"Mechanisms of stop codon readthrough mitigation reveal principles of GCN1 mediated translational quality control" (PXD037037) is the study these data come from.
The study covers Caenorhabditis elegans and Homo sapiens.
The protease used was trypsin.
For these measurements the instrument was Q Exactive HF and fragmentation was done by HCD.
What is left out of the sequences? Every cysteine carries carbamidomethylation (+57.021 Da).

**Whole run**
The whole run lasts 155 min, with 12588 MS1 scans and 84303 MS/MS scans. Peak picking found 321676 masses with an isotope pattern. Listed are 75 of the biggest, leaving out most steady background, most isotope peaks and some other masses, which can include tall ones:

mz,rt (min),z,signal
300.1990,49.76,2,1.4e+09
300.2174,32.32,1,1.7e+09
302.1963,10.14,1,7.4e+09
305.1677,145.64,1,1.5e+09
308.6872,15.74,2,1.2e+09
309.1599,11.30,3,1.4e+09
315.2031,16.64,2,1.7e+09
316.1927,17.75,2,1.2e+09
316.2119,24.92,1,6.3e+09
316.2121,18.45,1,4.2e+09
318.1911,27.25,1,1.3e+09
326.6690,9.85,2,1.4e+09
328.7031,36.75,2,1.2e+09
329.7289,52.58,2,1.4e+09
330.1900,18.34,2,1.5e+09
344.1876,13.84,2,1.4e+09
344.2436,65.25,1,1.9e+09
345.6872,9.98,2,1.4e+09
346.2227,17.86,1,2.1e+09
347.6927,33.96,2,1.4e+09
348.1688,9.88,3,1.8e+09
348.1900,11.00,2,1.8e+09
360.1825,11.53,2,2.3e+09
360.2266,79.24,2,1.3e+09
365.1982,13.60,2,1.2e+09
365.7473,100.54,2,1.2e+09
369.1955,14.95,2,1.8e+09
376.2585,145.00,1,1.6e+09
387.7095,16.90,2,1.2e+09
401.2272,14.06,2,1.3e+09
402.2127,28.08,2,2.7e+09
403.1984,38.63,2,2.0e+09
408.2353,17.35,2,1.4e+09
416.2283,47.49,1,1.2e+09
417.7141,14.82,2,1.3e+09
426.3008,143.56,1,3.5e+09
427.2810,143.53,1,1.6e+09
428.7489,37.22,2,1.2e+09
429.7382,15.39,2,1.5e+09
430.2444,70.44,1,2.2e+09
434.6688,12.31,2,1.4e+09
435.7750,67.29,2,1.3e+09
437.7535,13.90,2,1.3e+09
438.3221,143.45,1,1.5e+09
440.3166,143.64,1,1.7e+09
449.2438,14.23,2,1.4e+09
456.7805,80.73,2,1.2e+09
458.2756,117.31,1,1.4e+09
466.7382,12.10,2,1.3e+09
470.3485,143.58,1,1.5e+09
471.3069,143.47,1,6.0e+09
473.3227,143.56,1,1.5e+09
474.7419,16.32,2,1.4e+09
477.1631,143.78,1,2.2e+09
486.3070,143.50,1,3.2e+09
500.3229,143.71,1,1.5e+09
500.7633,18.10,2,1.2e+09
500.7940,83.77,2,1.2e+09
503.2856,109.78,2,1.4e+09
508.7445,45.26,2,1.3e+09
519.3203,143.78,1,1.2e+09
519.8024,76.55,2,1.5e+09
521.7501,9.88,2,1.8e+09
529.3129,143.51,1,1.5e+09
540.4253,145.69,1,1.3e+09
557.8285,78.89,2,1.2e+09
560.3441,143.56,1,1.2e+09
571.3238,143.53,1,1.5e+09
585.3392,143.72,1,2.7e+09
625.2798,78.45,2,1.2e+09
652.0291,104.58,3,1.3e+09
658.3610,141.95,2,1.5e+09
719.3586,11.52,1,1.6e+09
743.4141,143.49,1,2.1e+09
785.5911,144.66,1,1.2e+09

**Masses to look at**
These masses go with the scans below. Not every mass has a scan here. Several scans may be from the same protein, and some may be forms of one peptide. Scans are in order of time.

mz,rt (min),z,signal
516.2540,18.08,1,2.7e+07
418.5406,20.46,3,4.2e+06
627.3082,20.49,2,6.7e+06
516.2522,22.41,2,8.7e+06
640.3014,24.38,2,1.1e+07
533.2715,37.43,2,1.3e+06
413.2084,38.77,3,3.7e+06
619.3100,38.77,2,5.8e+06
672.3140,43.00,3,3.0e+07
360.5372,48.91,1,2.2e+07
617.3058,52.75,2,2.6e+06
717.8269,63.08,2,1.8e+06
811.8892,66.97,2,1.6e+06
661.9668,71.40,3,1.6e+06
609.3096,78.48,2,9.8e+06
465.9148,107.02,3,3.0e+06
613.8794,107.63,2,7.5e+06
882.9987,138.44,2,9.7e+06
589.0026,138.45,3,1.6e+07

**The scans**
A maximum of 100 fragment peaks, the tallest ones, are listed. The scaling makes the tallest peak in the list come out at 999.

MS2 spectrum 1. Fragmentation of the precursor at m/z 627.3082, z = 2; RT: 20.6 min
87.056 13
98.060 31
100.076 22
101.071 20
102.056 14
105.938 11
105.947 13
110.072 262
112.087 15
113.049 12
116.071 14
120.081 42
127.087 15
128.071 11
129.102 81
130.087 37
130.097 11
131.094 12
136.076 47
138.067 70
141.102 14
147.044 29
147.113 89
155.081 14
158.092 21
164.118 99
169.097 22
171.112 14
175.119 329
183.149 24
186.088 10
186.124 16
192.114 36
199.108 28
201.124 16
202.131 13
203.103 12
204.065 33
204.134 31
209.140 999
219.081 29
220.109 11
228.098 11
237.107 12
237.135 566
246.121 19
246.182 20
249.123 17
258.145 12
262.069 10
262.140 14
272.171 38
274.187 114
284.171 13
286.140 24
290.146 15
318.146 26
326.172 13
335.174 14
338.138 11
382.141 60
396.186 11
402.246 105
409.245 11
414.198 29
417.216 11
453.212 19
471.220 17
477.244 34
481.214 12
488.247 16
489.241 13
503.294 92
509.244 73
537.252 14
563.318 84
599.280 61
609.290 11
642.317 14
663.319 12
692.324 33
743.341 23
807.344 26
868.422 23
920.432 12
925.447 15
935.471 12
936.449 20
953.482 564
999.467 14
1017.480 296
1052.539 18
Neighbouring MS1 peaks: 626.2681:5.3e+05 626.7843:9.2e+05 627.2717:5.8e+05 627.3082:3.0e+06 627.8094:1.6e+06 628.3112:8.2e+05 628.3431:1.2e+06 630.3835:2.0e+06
Best match: HVPLDQM[Oxidation]QNR (prob. 0.99)
Fragment ions: y1 (175.119) | y6 (807.344) | y7 (920.432) | y8 (1017.480) | y8 2+ (509.244) | b2 (237.135) | y1-NH3 (158.092) | y6-CH4SO (743.341) | y8-CH4SO (953.482) | y8-H2O (999.467) | y8-CH4SO 2+ (477.244) | a2 (209.140) | int(PLD) (326.172) | immonium N (87.056) | immonium Q (101.071) | immonium H (110.072) | immonium R-NH3 (112.087)

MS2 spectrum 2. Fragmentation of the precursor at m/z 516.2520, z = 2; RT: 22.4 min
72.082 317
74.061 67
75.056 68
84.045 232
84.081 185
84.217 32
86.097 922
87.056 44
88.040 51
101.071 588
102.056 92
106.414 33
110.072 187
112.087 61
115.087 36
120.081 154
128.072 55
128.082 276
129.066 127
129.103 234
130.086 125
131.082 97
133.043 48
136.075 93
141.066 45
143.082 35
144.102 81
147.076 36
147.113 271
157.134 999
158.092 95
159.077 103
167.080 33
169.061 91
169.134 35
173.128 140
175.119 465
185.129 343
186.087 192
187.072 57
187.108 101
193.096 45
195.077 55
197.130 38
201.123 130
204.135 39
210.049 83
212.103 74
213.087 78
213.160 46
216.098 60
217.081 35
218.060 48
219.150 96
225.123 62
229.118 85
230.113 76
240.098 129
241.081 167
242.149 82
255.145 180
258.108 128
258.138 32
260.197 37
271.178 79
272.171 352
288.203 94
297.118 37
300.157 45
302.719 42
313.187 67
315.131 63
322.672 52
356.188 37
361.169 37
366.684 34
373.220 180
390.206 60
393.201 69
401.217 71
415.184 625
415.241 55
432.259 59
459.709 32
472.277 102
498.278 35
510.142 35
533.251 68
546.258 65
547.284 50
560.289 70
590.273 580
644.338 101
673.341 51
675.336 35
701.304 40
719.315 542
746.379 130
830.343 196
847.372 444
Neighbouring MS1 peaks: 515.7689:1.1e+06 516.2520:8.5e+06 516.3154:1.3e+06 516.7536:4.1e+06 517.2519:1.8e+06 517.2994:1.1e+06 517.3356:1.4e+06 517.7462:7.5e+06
Best match: ALQEGCTPR (prob. 0.99)
Fragment ions: y1 (175.119) | y2 (272.171) | y3 (373.220) | y4 (533.251) | y5 (590.273) | y6 (719.315) | y7 (847.372) | b2 (185.129) | b3 (313.187) | y1-NH3 (158.092) | y2-NH3 (255.145) | y6-H2O (701.304) | y7-NH3 (830.343) | y7-H2O 2+ (415.184) | a2 (157.134) | int(EG-CO) (159.077) | int(EG-H2O) (169.061) | int(EG) (187.072) | int(GC) (218.060) | int(QE-CO) (230.113) | int(QE-H2O) (240.098) | int(LQ) (242.149) | int(QE) (258.108) | int(QEG-H2O) (297.118) | int(QEG) (315.131) | immonium T (74.061) | immonium E-H2O (84.045) | immonium L/I (86.097) | immonium Q (101.071) | immonium E (102.056) | immonium R-NH3 (112.087) | immonium C(cam) (133.043)

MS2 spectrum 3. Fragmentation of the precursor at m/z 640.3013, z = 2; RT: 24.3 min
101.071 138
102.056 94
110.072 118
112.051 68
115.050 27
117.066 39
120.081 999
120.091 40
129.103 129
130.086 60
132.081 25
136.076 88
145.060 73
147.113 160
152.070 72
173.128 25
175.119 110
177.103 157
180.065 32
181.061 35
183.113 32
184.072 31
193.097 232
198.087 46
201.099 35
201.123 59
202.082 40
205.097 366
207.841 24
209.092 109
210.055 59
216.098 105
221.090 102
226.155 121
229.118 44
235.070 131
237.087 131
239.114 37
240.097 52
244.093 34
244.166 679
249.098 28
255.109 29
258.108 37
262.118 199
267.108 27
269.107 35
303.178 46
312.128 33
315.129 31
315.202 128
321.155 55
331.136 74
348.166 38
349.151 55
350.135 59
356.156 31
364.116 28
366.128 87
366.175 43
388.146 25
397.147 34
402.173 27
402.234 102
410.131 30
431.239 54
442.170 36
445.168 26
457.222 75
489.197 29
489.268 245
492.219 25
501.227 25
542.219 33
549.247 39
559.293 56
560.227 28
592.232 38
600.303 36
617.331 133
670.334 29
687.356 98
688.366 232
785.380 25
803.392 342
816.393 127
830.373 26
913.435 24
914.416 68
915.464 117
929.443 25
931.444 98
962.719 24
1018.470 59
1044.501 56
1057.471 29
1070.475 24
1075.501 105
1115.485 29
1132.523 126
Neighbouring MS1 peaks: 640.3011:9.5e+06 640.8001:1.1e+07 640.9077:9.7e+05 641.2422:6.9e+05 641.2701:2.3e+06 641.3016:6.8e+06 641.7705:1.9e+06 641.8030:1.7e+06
Best match: FGGSQDAQSSAPK (prob. 0.99)
Fragment ions: y1 (147.113) | y2 (244.166) | y3 (315.202) | y4 (402.234) | y5 (489.268) | y6 (617.331) | y7 (688.366) | y8 (803.392) | y9 (931.444) | y10 (1018.470) | y11 (1075.501) | y12 (1132.523) | b2 (205.097) | b3 (262.118) | b4 (349.151) | b6 (592.232) | y1-H2O (129.103) | y1-NH3 (130.086) | y2-H2O (226.155) | y6-NH3 (600.303) | y8-H2O (785.380) | y9-H2O (913.435) | y9-NH3 (914.416) | y9-H2O 2+ (457.222) | y10-NH3 2+ (501.227) | b4-H2O (331.136) | b12-H2O (1115.485) | a2 (177.103) | a4 (321.155) | int(GG) (115.050) | int(GS-CO) (117.066) | int(GS) (145.060) | int(GGS-H2O) (184.072) | int(SQ-H2O) (198.087) | int(GGS) (202.082) | int(SQ) (216.098) | int(QD) (244.093) | int(QDA) (315.129) | int(GSQD) (388.146) | immonium Q (101.071) | immonium F (120.081)

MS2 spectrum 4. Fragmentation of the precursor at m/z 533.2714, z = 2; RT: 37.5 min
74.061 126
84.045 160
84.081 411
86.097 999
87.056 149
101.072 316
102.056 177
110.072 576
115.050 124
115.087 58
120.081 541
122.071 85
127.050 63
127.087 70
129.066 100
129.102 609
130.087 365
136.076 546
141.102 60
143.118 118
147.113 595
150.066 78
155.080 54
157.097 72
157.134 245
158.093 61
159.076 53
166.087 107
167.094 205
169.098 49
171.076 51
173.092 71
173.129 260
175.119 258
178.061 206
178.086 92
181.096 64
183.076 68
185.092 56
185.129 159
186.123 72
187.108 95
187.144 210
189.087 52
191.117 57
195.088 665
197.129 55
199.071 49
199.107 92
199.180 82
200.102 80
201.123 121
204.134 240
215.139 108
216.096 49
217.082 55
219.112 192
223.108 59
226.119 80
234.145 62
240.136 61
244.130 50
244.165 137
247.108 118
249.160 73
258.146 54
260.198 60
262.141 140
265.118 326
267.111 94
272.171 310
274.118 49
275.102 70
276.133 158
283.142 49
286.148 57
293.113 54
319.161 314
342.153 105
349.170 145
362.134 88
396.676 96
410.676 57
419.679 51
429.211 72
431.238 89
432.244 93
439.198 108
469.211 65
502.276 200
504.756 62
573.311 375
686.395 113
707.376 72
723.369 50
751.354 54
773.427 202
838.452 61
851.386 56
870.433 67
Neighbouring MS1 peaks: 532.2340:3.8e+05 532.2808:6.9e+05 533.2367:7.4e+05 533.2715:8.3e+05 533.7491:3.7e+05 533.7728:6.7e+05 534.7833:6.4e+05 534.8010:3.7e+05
Best match: EYSLAAQQR (prob. 0.90)
Fragment ions: y1 (175.119) | y3 (431.238) | y4 (502.276) | y5 (573.311) | y6 (686.395) | y7 (773.427) | b2 (293.113) | y1-NH3 (158.093) | y2-NH3 (286.148) | b2-H2O (275.102) | b3-H2O (362.134) | a1 (102.056) | a2 (265.118) | immonium E-H2O (84.045) | immonium L/I (86.097) | immonium Q (101.072) | immonium Y (136.076)

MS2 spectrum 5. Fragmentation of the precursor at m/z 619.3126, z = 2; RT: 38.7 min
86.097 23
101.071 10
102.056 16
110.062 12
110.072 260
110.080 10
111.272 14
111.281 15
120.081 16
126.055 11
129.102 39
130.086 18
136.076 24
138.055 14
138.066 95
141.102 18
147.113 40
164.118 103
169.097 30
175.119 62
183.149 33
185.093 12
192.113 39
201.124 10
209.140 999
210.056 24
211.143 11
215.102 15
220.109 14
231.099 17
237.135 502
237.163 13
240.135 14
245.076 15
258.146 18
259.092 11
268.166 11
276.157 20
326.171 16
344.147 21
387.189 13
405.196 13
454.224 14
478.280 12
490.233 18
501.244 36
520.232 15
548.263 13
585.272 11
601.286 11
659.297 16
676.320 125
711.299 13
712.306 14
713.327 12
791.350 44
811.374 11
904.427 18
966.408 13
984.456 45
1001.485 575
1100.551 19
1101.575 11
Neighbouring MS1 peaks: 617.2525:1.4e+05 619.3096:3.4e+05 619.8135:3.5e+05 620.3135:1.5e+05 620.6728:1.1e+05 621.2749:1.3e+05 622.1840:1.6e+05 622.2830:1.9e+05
Compared with scan 1, this peptide measures about 15.99 Da lighter. The peaks in common include that scan's b2 and y1. Moved by the same mass, divided by the ion's charge: scan 1's y6 to 791.350, y7 to 904.427, y8 to 1001.485, y8 2+ to 501.244.
Best match: HVPLDQMQNR (prob. 0.99)
Fragment ions: y1 (175.119) | y4 (548.263) | y5 (676.320) | y6 (791.350) | y7 (904.427) | y8 (1001.485) | y8 2+ (501.244) | y9 (1100.551) | b2 (237.135) | y5-NH3 (659.297) | y8-NH3 (984.456) | a2 (209.140) | int(PL-CO) (183.149) | int(PL) (211.143) | int(PLD) (326.171) | int(PLDQM) (585.272) | int(PLDQMQ) (713.327) | immonium L/I (86.097) | immonium Q (101.071) | immonium H (110.072)

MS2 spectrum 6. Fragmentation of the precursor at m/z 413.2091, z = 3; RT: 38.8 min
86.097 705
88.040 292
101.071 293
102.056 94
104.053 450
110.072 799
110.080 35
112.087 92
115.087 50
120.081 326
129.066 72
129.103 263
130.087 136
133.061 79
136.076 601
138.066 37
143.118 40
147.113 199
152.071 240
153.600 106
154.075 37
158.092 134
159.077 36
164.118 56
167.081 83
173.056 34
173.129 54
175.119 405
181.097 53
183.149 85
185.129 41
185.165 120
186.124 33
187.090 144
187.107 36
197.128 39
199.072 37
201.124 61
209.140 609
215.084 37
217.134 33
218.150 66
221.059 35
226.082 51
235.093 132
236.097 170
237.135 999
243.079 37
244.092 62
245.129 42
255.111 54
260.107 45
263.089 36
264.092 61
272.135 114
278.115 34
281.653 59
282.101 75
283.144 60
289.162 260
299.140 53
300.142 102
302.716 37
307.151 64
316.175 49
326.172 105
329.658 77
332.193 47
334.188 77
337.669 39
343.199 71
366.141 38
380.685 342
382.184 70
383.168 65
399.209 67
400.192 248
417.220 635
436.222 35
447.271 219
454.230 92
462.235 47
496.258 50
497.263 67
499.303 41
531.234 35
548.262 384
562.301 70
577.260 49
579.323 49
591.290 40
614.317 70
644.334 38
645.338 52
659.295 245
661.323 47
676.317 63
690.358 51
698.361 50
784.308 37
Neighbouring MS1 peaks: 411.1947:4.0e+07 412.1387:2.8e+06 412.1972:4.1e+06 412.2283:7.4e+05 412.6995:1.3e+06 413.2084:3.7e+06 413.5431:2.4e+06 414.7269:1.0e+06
The same neutral mass as scan 5, at another charge and at about the same time. Shared peaks include that scan's b2, y1, y4 and y5.
Best match: HVPLDQMQNR (prob. 0.99)
Fragment ions: y1 (175.119) | y2 (289.162) | y3 (417.220) | y4 (548.262) | y5 (676.317) | b2 (237.135) | b3 (334.188) | b4 (447.271) | b5 (562.301) | b5 2+ (281.653) | b6 (690.358) | y1-NH3 (158.092) | y2-NH3 (272.135) | y3-H2O (399.209) | y3-NH3 (400.192) | y4-NH3 (531.234) | y5-NH3 (659.295) | b3-H2O (316.175) | a2 (209.140) | int(VP) (197.128) | int(DQ) (244.092) | int(QM) (260.107) | int(PLD) (326.172) | int(PLDQ) (454.230) | immonium L/I (86.097) | immonium D (88.040) | immonium Q (101.071) | immonium M (104.053) | immonium H (110.072) | immonium R-NH3 (112.087)

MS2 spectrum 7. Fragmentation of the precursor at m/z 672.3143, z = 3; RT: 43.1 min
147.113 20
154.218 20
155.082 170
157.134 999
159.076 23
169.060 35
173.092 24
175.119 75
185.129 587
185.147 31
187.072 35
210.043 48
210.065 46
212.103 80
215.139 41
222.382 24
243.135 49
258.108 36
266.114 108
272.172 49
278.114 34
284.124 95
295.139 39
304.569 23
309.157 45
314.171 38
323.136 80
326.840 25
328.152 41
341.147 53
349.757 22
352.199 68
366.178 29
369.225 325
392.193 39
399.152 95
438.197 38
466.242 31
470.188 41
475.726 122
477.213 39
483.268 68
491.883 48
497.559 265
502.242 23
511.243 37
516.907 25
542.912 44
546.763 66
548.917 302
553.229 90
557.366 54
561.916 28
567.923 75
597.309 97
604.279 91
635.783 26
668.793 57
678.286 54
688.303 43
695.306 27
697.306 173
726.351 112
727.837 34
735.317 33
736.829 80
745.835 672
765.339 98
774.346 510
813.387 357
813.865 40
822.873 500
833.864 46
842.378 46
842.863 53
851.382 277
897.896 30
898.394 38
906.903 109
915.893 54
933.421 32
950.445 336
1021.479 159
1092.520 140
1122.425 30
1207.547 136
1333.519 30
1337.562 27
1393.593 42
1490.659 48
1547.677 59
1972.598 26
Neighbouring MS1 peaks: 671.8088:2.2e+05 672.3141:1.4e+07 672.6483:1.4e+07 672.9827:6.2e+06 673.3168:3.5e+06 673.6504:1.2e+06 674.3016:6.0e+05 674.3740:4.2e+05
Best match: ALEGPGPGEDAAHSENNPPR (prob. 0.99)
Fragment ions: y1 (175.119) | y2 (272.172) | y3 (369.225) | y4 (483.268) | y5 (597.309) | y6 (726.351) | y7 (813.387) | y8 (950.445) | y8 2+ (475.726) | y9 (1021.479) | y9 2+ (511.243) | y10 (1092.520) | y10 2+ (546.763) | y11 (1207.547) | y11 2+ (604.279) | y12 2+ (668.793) | y13 2+ (697.306) | y14 (1490.659) | y14 2+ (745.835) | y15 (1547.677) | y15 2+ (774.346) | y16 2+ (822.873) | y17 2+ (851.382) | y17 3+ (567.923) | b2 (185.129) | b3 (314.171) | y3-NH3 (352.199) | y4-NH3 (466.242) | y8-NH3 (933.421) | y9-H2O 2+ (502.242) | y13-H2O 2+ (688.303) | y14-H2O 2+ (736.829) | y15-H2O 2+ (765.339) | y16-H2O 2+ (813.865) | y17-H2O 2+ (842.378) | y17-NH3 2+ (842.863) | y18-H2O 2+ (906.903) | a2 (157.134) | int(GP) (155.082) | int(EG-CO) (159.076) | int(EG-H2O) (169.060) | int(EG) (187.072) | int(NP) (212.103) | int(LE-CO) (215.139) | int(LE) (243.135) | int(DAA) (258.108) | int(EGP-H2O) (266.114) | int(EGP) (284.124) | int(NPP) (309.157) | int(EGPG) (341.147) | int(PGED) (399.152) | int(PGPGE) (438.197) | int(PGEDA) (470.188) | int(PGPGED) (553.229)

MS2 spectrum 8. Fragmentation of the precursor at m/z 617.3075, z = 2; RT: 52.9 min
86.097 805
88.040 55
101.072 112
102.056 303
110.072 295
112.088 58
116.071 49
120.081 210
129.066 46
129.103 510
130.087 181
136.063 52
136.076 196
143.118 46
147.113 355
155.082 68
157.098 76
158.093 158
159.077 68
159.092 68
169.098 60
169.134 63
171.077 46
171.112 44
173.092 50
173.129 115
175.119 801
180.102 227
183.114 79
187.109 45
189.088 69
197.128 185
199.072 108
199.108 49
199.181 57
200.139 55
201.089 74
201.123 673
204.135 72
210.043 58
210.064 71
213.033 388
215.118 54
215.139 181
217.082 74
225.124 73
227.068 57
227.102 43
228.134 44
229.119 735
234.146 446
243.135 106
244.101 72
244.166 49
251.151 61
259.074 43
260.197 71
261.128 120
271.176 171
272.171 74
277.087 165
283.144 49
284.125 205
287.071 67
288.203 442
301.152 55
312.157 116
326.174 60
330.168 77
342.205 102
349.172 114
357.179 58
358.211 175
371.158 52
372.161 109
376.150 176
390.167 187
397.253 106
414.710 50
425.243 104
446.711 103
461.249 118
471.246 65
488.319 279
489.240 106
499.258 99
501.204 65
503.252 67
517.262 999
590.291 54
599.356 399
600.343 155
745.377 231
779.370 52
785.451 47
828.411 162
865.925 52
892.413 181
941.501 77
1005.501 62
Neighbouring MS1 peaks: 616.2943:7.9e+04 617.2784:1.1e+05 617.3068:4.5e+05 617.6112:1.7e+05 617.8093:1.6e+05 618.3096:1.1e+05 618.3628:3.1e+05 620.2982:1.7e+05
Best match: VEIM[Oxidation]EVPADSK (prob. 0.99)
Fragment ions: y1 (147.113) | y2 (234.146) | y3 (349.172) | y5 (517.262) | y7 (745.377) | y8 (892.413) | y8 2+ (446.711) | y9 (1005.501) | y9 2+ (503.252) | b2 (229.119) | b3 (342.205) | b4 (489.240) | y1-H2O (129.103) | y1-NH3 (130.087) | y5-H2O (499.258) | y8-CH4SO (828.411) | y8-CH4SO 2+ (414.710) | y9-CH4SO (941.501) | b4-CH4SO (425.243) | a2 (201.123) | a4 (461.249) | int(PAD) (284.125) | int(EVP) (326.174) | int(PADS) (371.158) | immonium L/I (86.097) | immonium D (88.040) | immonium E (102.056)

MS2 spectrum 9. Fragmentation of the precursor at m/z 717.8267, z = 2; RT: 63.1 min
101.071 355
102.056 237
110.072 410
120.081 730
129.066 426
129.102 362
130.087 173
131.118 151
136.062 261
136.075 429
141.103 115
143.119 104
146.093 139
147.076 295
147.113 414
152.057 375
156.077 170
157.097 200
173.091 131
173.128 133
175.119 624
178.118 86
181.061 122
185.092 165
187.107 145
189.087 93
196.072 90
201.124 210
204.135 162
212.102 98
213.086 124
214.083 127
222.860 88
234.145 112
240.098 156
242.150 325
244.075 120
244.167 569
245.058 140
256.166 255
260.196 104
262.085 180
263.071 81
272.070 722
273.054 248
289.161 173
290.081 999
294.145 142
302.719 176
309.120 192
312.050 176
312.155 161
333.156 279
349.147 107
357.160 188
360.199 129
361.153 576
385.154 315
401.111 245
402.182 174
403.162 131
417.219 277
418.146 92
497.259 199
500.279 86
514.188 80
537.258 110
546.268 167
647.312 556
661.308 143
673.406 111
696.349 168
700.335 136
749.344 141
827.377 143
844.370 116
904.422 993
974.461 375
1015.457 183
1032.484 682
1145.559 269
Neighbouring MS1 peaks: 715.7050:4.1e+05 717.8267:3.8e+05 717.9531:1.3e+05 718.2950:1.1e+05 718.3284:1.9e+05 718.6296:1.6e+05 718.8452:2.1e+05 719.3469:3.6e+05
Best match: ECIQWATEQNR (prob. 0.99)
Fragment ions: y1 (175.119) | y2 (289.161) | y3 (417.219) | y4 (546.268) | y5 (647.312) | y7 (904.422) | y8 (1032.484) | y9 (1145.559) | b2 (290.081) | b3 (403.162) | y6-H2O (700.335) | y8-NH3 (1015.457) | b2-H2O (272.070) | b3-H2O (385.154) | b4-NH3 (514.188) | a1 (102.056) | a2 (262.085) | int(CIQ) (402.182) | immonium Q (101.071)

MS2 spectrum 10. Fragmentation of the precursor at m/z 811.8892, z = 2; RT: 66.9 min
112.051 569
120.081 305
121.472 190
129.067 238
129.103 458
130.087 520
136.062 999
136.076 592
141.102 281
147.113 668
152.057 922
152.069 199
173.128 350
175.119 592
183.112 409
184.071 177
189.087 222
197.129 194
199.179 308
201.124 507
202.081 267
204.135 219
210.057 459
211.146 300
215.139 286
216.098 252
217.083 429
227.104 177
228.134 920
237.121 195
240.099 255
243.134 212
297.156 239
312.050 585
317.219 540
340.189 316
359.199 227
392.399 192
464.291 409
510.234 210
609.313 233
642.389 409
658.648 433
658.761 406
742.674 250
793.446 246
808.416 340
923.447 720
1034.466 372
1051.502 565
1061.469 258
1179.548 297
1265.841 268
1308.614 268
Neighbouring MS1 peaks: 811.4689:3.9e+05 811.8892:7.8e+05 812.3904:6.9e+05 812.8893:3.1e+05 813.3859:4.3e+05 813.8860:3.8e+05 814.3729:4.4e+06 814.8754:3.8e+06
Best match: LNSEQQDSQEFGLK (prob. 0.99)
Fragment ions: y1 (147.113) | y3 (317.219) | y4 (464.291) | y7 (808.416) | y8 (923.447) | y9 (1051.502) | y10 (1179.548) | y11 (1308.614) | b2 (228.134) | y1-H2O (129.103) | y1-NH3 (130.087) | y9-NH3 (1034.466) | b3-H2O (297.156) | immonium F (120.081)

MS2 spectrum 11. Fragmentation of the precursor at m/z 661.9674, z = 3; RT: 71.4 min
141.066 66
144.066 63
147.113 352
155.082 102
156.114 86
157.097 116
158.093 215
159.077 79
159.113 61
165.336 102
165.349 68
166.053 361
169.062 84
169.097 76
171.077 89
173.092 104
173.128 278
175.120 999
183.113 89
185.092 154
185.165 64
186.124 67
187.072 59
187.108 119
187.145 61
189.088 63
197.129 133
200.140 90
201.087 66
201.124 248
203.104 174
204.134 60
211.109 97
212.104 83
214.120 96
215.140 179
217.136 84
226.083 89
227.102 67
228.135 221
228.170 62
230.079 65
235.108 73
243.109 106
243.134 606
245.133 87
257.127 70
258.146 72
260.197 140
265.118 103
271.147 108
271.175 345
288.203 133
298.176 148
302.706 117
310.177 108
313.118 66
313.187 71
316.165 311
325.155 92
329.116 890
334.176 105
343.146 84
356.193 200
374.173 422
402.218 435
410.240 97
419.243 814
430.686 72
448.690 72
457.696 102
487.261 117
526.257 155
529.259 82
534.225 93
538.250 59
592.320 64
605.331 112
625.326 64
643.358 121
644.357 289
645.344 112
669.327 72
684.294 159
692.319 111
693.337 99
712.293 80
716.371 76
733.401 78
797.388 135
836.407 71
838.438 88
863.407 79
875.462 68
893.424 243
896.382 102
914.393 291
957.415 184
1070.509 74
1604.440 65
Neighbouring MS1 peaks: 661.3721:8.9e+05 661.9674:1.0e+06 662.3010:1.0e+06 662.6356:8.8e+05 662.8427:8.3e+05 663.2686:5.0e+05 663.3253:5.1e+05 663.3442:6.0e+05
Best match: TTTDHQTEICQDM[Oxidation]FLK (prob. 0.90)
Fragment ions: y1 (147.113) | y2 (260.197) | y3 2+ (204.134) | y5 (669.327) | y6 (797.388) | y7 (957.415) | y8 (1070.509) | b2 (203.104) | b6 (684.294) | b8 (914.393) | b8 2+ (457.696) | y5-CH4SO (605.331) | y7-CH4SO (893.424) | b2-H2O (185.092) | b8-H2O (896.382) | b8-H2O 2+ (448.690)

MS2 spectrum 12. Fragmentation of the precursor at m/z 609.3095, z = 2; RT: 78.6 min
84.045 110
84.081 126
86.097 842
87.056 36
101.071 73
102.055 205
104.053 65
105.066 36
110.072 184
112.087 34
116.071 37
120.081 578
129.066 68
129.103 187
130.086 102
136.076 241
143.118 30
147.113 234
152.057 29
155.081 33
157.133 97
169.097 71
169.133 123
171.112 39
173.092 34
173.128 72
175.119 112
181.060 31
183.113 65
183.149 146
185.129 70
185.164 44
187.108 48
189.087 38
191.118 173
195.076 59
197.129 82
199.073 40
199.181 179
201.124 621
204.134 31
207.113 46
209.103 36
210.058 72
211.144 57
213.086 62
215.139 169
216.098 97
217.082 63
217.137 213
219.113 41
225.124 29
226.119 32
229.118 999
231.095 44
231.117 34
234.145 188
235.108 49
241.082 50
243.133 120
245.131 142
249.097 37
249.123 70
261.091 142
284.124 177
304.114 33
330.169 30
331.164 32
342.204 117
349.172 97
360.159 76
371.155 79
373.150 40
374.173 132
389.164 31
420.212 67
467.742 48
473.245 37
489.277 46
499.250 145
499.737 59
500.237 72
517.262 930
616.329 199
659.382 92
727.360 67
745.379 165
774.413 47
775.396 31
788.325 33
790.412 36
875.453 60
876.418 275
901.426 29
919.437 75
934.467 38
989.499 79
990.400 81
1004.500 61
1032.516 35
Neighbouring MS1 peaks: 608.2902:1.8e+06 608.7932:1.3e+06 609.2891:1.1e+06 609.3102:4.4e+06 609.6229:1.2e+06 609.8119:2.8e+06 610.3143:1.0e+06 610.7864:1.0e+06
Against scan 8, this peptide measures about 16.00 Da lighter. Shared peaks include scan 8's b2, b3, y1, y2, y3, y5 and y7. Shifted by that mass: scan 8's b4 to 473.245, y8 to 876.418, y9 to 989.499.
Best match: VEIMEVPADSK (prob. 0.99)
Fragment ions: y1 (147.113) | y2 (234.145) | y3 (349.172) | y4 (420.212) | y5 (517.262) | y6 (616.329) | y7 (745.379) | y8 (876.418) | y9 (989.499) | b2 (229.118) | b3 (342.204) | b4 (473.245) | y1-H2O (129.103) | y1-NH3 (130.086) | y3-H2O (331.164) | y5-H2O (499.250) | y5-NH3 (500.237) | y7-H2O (727.360) | a2 (201.124) | int(PA) (169.097) | int(VP-CO) (169.133) | int(VP) (197.129) | int(EI-CO) (215.139) | int(IM-CO) (217.137) | int(EI-H2O) (225.124) | int(EI) (243.133) | int(IM) (245.131) | int(ME) (261.091) | int(PAD) (284.124) | int(MEV) (360.159) | int(PADS) (371.155) | int(EIM) (374.173) | immonium E-H2O (84.045) | immonium K-NH3 (84.081) | immonium L/I (86.097) | immonium E (102.055) | immonium M (104.053)

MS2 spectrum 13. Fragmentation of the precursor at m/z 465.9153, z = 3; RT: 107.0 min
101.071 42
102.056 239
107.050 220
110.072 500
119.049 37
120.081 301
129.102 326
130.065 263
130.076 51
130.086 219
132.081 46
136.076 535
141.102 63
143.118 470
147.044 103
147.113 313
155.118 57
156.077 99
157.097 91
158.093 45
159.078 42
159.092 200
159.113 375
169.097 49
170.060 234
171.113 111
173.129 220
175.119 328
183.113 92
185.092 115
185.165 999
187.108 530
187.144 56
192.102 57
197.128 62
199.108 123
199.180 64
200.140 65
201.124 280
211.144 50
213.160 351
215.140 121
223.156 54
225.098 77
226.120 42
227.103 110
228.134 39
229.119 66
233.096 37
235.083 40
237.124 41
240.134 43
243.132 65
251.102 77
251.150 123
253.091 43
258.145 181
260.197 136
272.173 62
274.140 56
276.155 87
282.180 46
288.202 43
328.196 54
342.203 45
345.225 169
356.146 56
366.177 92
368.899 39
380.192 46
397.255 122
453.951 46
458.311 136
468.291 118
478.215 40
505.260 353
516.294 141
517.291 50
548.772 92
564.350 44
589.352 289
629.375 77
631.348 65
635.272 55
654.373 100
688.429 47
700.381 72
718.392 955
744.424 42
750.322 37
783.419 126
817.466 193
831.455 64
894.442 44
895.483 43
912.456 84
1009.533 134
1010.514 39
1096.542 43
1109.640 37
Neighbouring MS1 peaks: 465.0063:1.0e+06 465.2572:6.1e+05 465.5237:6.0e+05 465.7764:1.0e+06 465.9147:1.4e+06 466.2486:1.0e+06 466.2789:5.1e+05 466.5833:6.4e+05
Best match: LSVSPEEWAHLK (prob. 0.99)
Fragment ions: y1 (147.113) | y2 (260.197) | y3 (397.255) | y4 (468.291) | y5 (654.373) | y6 (783.419) | y7 (912.456) | y8 2+ (505.260) | y9 (1096.542) | y9 2+ (548.772) | b2 (201.124) | y1-H2O (129.102) | y1-NH3 (130.086) | y7-H2O (894.442) | b2-H2O (183.113) | b3-H2O (282.180) | a2 (173.129) | int(SVS) (274.140) | int(PEE) (356.146) | int(PEEWAH) (750.322) | immonium E (102.056) | immonium H (110.072) | immonium W (159.092)

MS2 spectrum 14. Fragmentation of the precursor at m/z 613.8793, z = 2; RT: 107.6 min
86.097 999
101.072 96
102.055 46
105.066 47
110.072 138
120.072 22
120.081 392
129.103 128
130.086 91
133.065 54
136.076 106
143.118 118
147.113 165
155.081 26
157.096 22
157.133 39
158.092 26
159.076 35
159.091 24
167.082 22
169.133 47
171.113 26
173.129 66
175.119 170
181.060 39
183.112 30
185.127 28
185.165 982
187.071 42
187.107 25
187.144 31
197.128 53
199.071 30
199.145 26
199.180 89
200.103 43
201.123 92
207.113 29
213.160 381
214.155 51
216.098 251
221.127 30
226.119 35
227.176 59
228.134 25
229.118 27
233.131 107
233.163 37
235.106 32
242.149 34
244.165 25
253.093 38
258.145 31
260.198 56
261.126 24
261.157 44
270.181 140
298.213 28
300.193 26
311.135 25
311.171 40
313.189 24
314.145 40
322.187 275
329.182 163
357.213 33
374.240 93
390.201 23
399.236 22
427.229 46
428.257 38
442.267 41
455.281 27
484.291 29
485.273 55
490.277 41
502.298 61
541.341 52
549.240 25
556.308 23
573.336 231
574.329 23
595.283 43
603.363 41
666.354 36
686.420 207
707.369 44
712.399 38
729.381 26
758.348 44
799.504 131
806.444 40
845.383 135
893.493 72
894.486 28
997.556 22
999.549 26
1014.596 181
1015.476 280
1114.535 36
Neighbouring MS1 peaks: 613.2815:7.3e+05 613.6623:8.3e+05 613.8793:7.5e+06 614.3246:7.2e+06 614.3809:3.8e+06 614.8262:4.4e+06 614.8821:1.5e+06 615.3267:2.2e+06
Best match: VISQLIAQNLK (prob. 0.99)
Fragment ions: y1 (147.113) | y2 (260.198) | y3 (374.240) | y4 (502.298) | y5 (573.336) | y6 (686.420) | y7 (799.504) | y9 (1014.596) | b2 (213.160) | b3 (300.193) | b5 (541.341) | y1-H2O (129.103) | y1-NH3 (130.086) | y3-NH3 (357.213) | y4-H2O (484.291) | y4-NH3 (485.273) | y5-NH3 (556.308) | a2 (185.165) | int(IA-CO) (157.133) | int(IS-CO) (173.129) | int(IS-H2O) (183.112) | int(IA) (185.127) | int(LI-CO) (199.180) | int(AQ) (200.103) | int(IS) (201.123) | int(QL-CO) (214.155) | int(SQ) (216.098) | int(LI) (227.176) | int(NL) (228.134) | int(QL) (242.149) | int(LIA) (298.213) | int(ISQ-H2O) (311.171) | int(IAQ) (313.189) | int(AQN) (314.145) | int(ISQ) (329.182) | int(IAQN) (427.229) | int(ISQL) (442.267) | immonium L/I (86.097) | immonium Q (101.072)
Probable second peptide in the scan: IVGLSYTGDFR, 2+, precursor 614.32. Ions: y1 (175.119) | b3 (270.181) | y2 (322.187) | y5 (595.283) | y6 (758.348) | y7 (845.383)

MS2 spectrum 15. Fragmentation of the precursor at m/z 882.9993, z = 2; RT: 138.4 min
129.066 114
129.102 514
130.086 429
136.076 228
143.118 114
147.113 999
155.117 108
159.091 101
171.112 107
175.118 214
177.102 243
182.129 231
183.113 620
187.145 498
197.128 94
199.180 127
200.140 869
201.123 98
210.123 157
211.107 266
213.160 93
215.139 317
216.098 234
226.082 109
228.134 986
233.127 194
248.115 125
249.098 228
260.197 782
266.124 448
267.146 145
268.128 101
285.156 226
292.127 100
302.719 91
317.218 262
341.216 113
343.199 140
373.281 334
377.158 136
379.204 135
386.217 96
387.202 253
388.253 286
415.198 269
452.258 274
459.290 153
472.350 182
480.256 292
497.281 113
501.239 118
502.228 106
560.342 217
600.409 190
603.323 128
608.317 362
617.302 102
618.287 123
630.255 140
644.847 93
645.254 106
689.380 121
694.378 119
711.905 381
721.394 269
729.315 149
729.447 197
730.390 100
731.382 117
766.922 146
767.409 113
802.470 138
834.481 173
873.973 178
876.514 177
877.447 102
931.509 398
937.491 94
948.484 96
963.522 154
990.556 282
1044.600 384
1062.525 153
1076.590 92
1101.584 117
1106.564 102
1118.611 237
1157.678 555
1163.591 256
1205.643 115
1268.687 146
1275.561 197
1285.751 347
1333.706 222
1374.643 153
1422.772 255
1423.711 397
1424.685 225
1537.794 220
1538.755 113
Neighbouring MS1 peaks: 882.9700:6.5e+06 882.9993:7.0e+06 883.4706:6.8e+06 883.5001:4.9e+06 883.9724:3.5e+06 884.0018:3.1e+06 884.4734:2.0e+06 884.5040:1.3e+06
Best match: TLQHQLIELETAAGIK (prob. 0.99)
Fragment ions: y1 (147.113) | y2 (260.197) | y3 (317.218) | y4 (388.253) | y5 (459.290) | y6 (560.342) | y7 (689.380) | y8 (802.470) | y9 (931.509) | y10 (1044.600) | y11 (1157.678) | y12 (1285.751) | y13 (1422.772) | y13 2+ (711.905) | b2 (215.139) | b3 (343.199) | b4 (480.256) | b5 (608.317) | b6 (721.394) | b7 (834.481) | b8 (963.522) | b9 (1076.590) | b10 (1205.643) | b10 2+ (603.323) | y1-H2O (129.102) | y1-NH3 (130.086) | y12-NH3 (1268.687) | y14-H2O 2+ (766.922) | y14-NH3 2+ (767.409) | b2-H2O (197.128) | b11-H2O 2+ (644.847) | a2 (187.145) | a4 (452.258)

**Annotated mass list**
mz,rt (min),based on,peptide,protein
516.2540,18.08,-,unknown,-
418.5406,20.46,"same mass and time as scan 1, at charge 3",HVPLDQM[Oxidation]QNR,mars-1
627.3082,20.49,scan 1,HVPLDQM[Oxidation]QNR,mars-1
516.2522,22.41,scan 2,ALQEGCTPR,mars-1
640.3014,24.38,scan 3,FGGSQDAQSSAPK,mars-1
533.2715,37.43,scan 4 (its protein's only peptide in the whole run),EYSLAAQQR,snu-23 (rests on one peptide)
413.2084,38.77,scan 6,HVPLDQMQNR,mars-1
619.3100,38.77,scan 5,HVPLDQMQNR,mars-1
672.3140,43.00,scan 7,ALEGPGPGEDAAHSENNPPR,vha-14
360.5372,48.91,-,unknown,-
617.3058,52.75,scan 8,VEIM[Oxidation]EVPADSK,mars-1
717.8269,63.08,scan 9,ECIQWATEQNR,rpn-6.1
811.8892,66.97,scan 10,LNSEQQDSQEFGLK,usp-48
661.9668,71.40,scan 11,TTTDHQTEICQDM[Oxidation]FLK,mars-1
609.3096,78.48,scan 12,VEIMEVPADSK,mars-1
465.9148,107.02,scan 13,LSVSPEEWAHLK,usp-48
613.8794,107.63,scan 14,VISQLIAQNLK,mars-1
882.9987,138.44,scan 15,TLQHQLIELETAAGIK,mars-1
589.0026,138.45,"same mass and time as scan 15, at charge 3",TLQHQLIELETAAGIK,mars-1

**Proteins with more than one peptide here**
- Scans 1, 2, 3, 5, 6, 8, 11, 12, 14 and 15: 7 peptides of Methionine--tRNA ligase, cytoplasmic (mars-1, Q20970). These scans cover residues 93-101, 128-143, 589-601, 639-649, 679-694, 801-810 and 841-851 of its 917 residues.
- Scans 10 and 13: 2 peptides of Ubiquitin carboxyl-terminal hydrolase usp-48 (usp-48, G5ECC7). These scans cover residues 189-202 and 944-955 of its 1264 residues.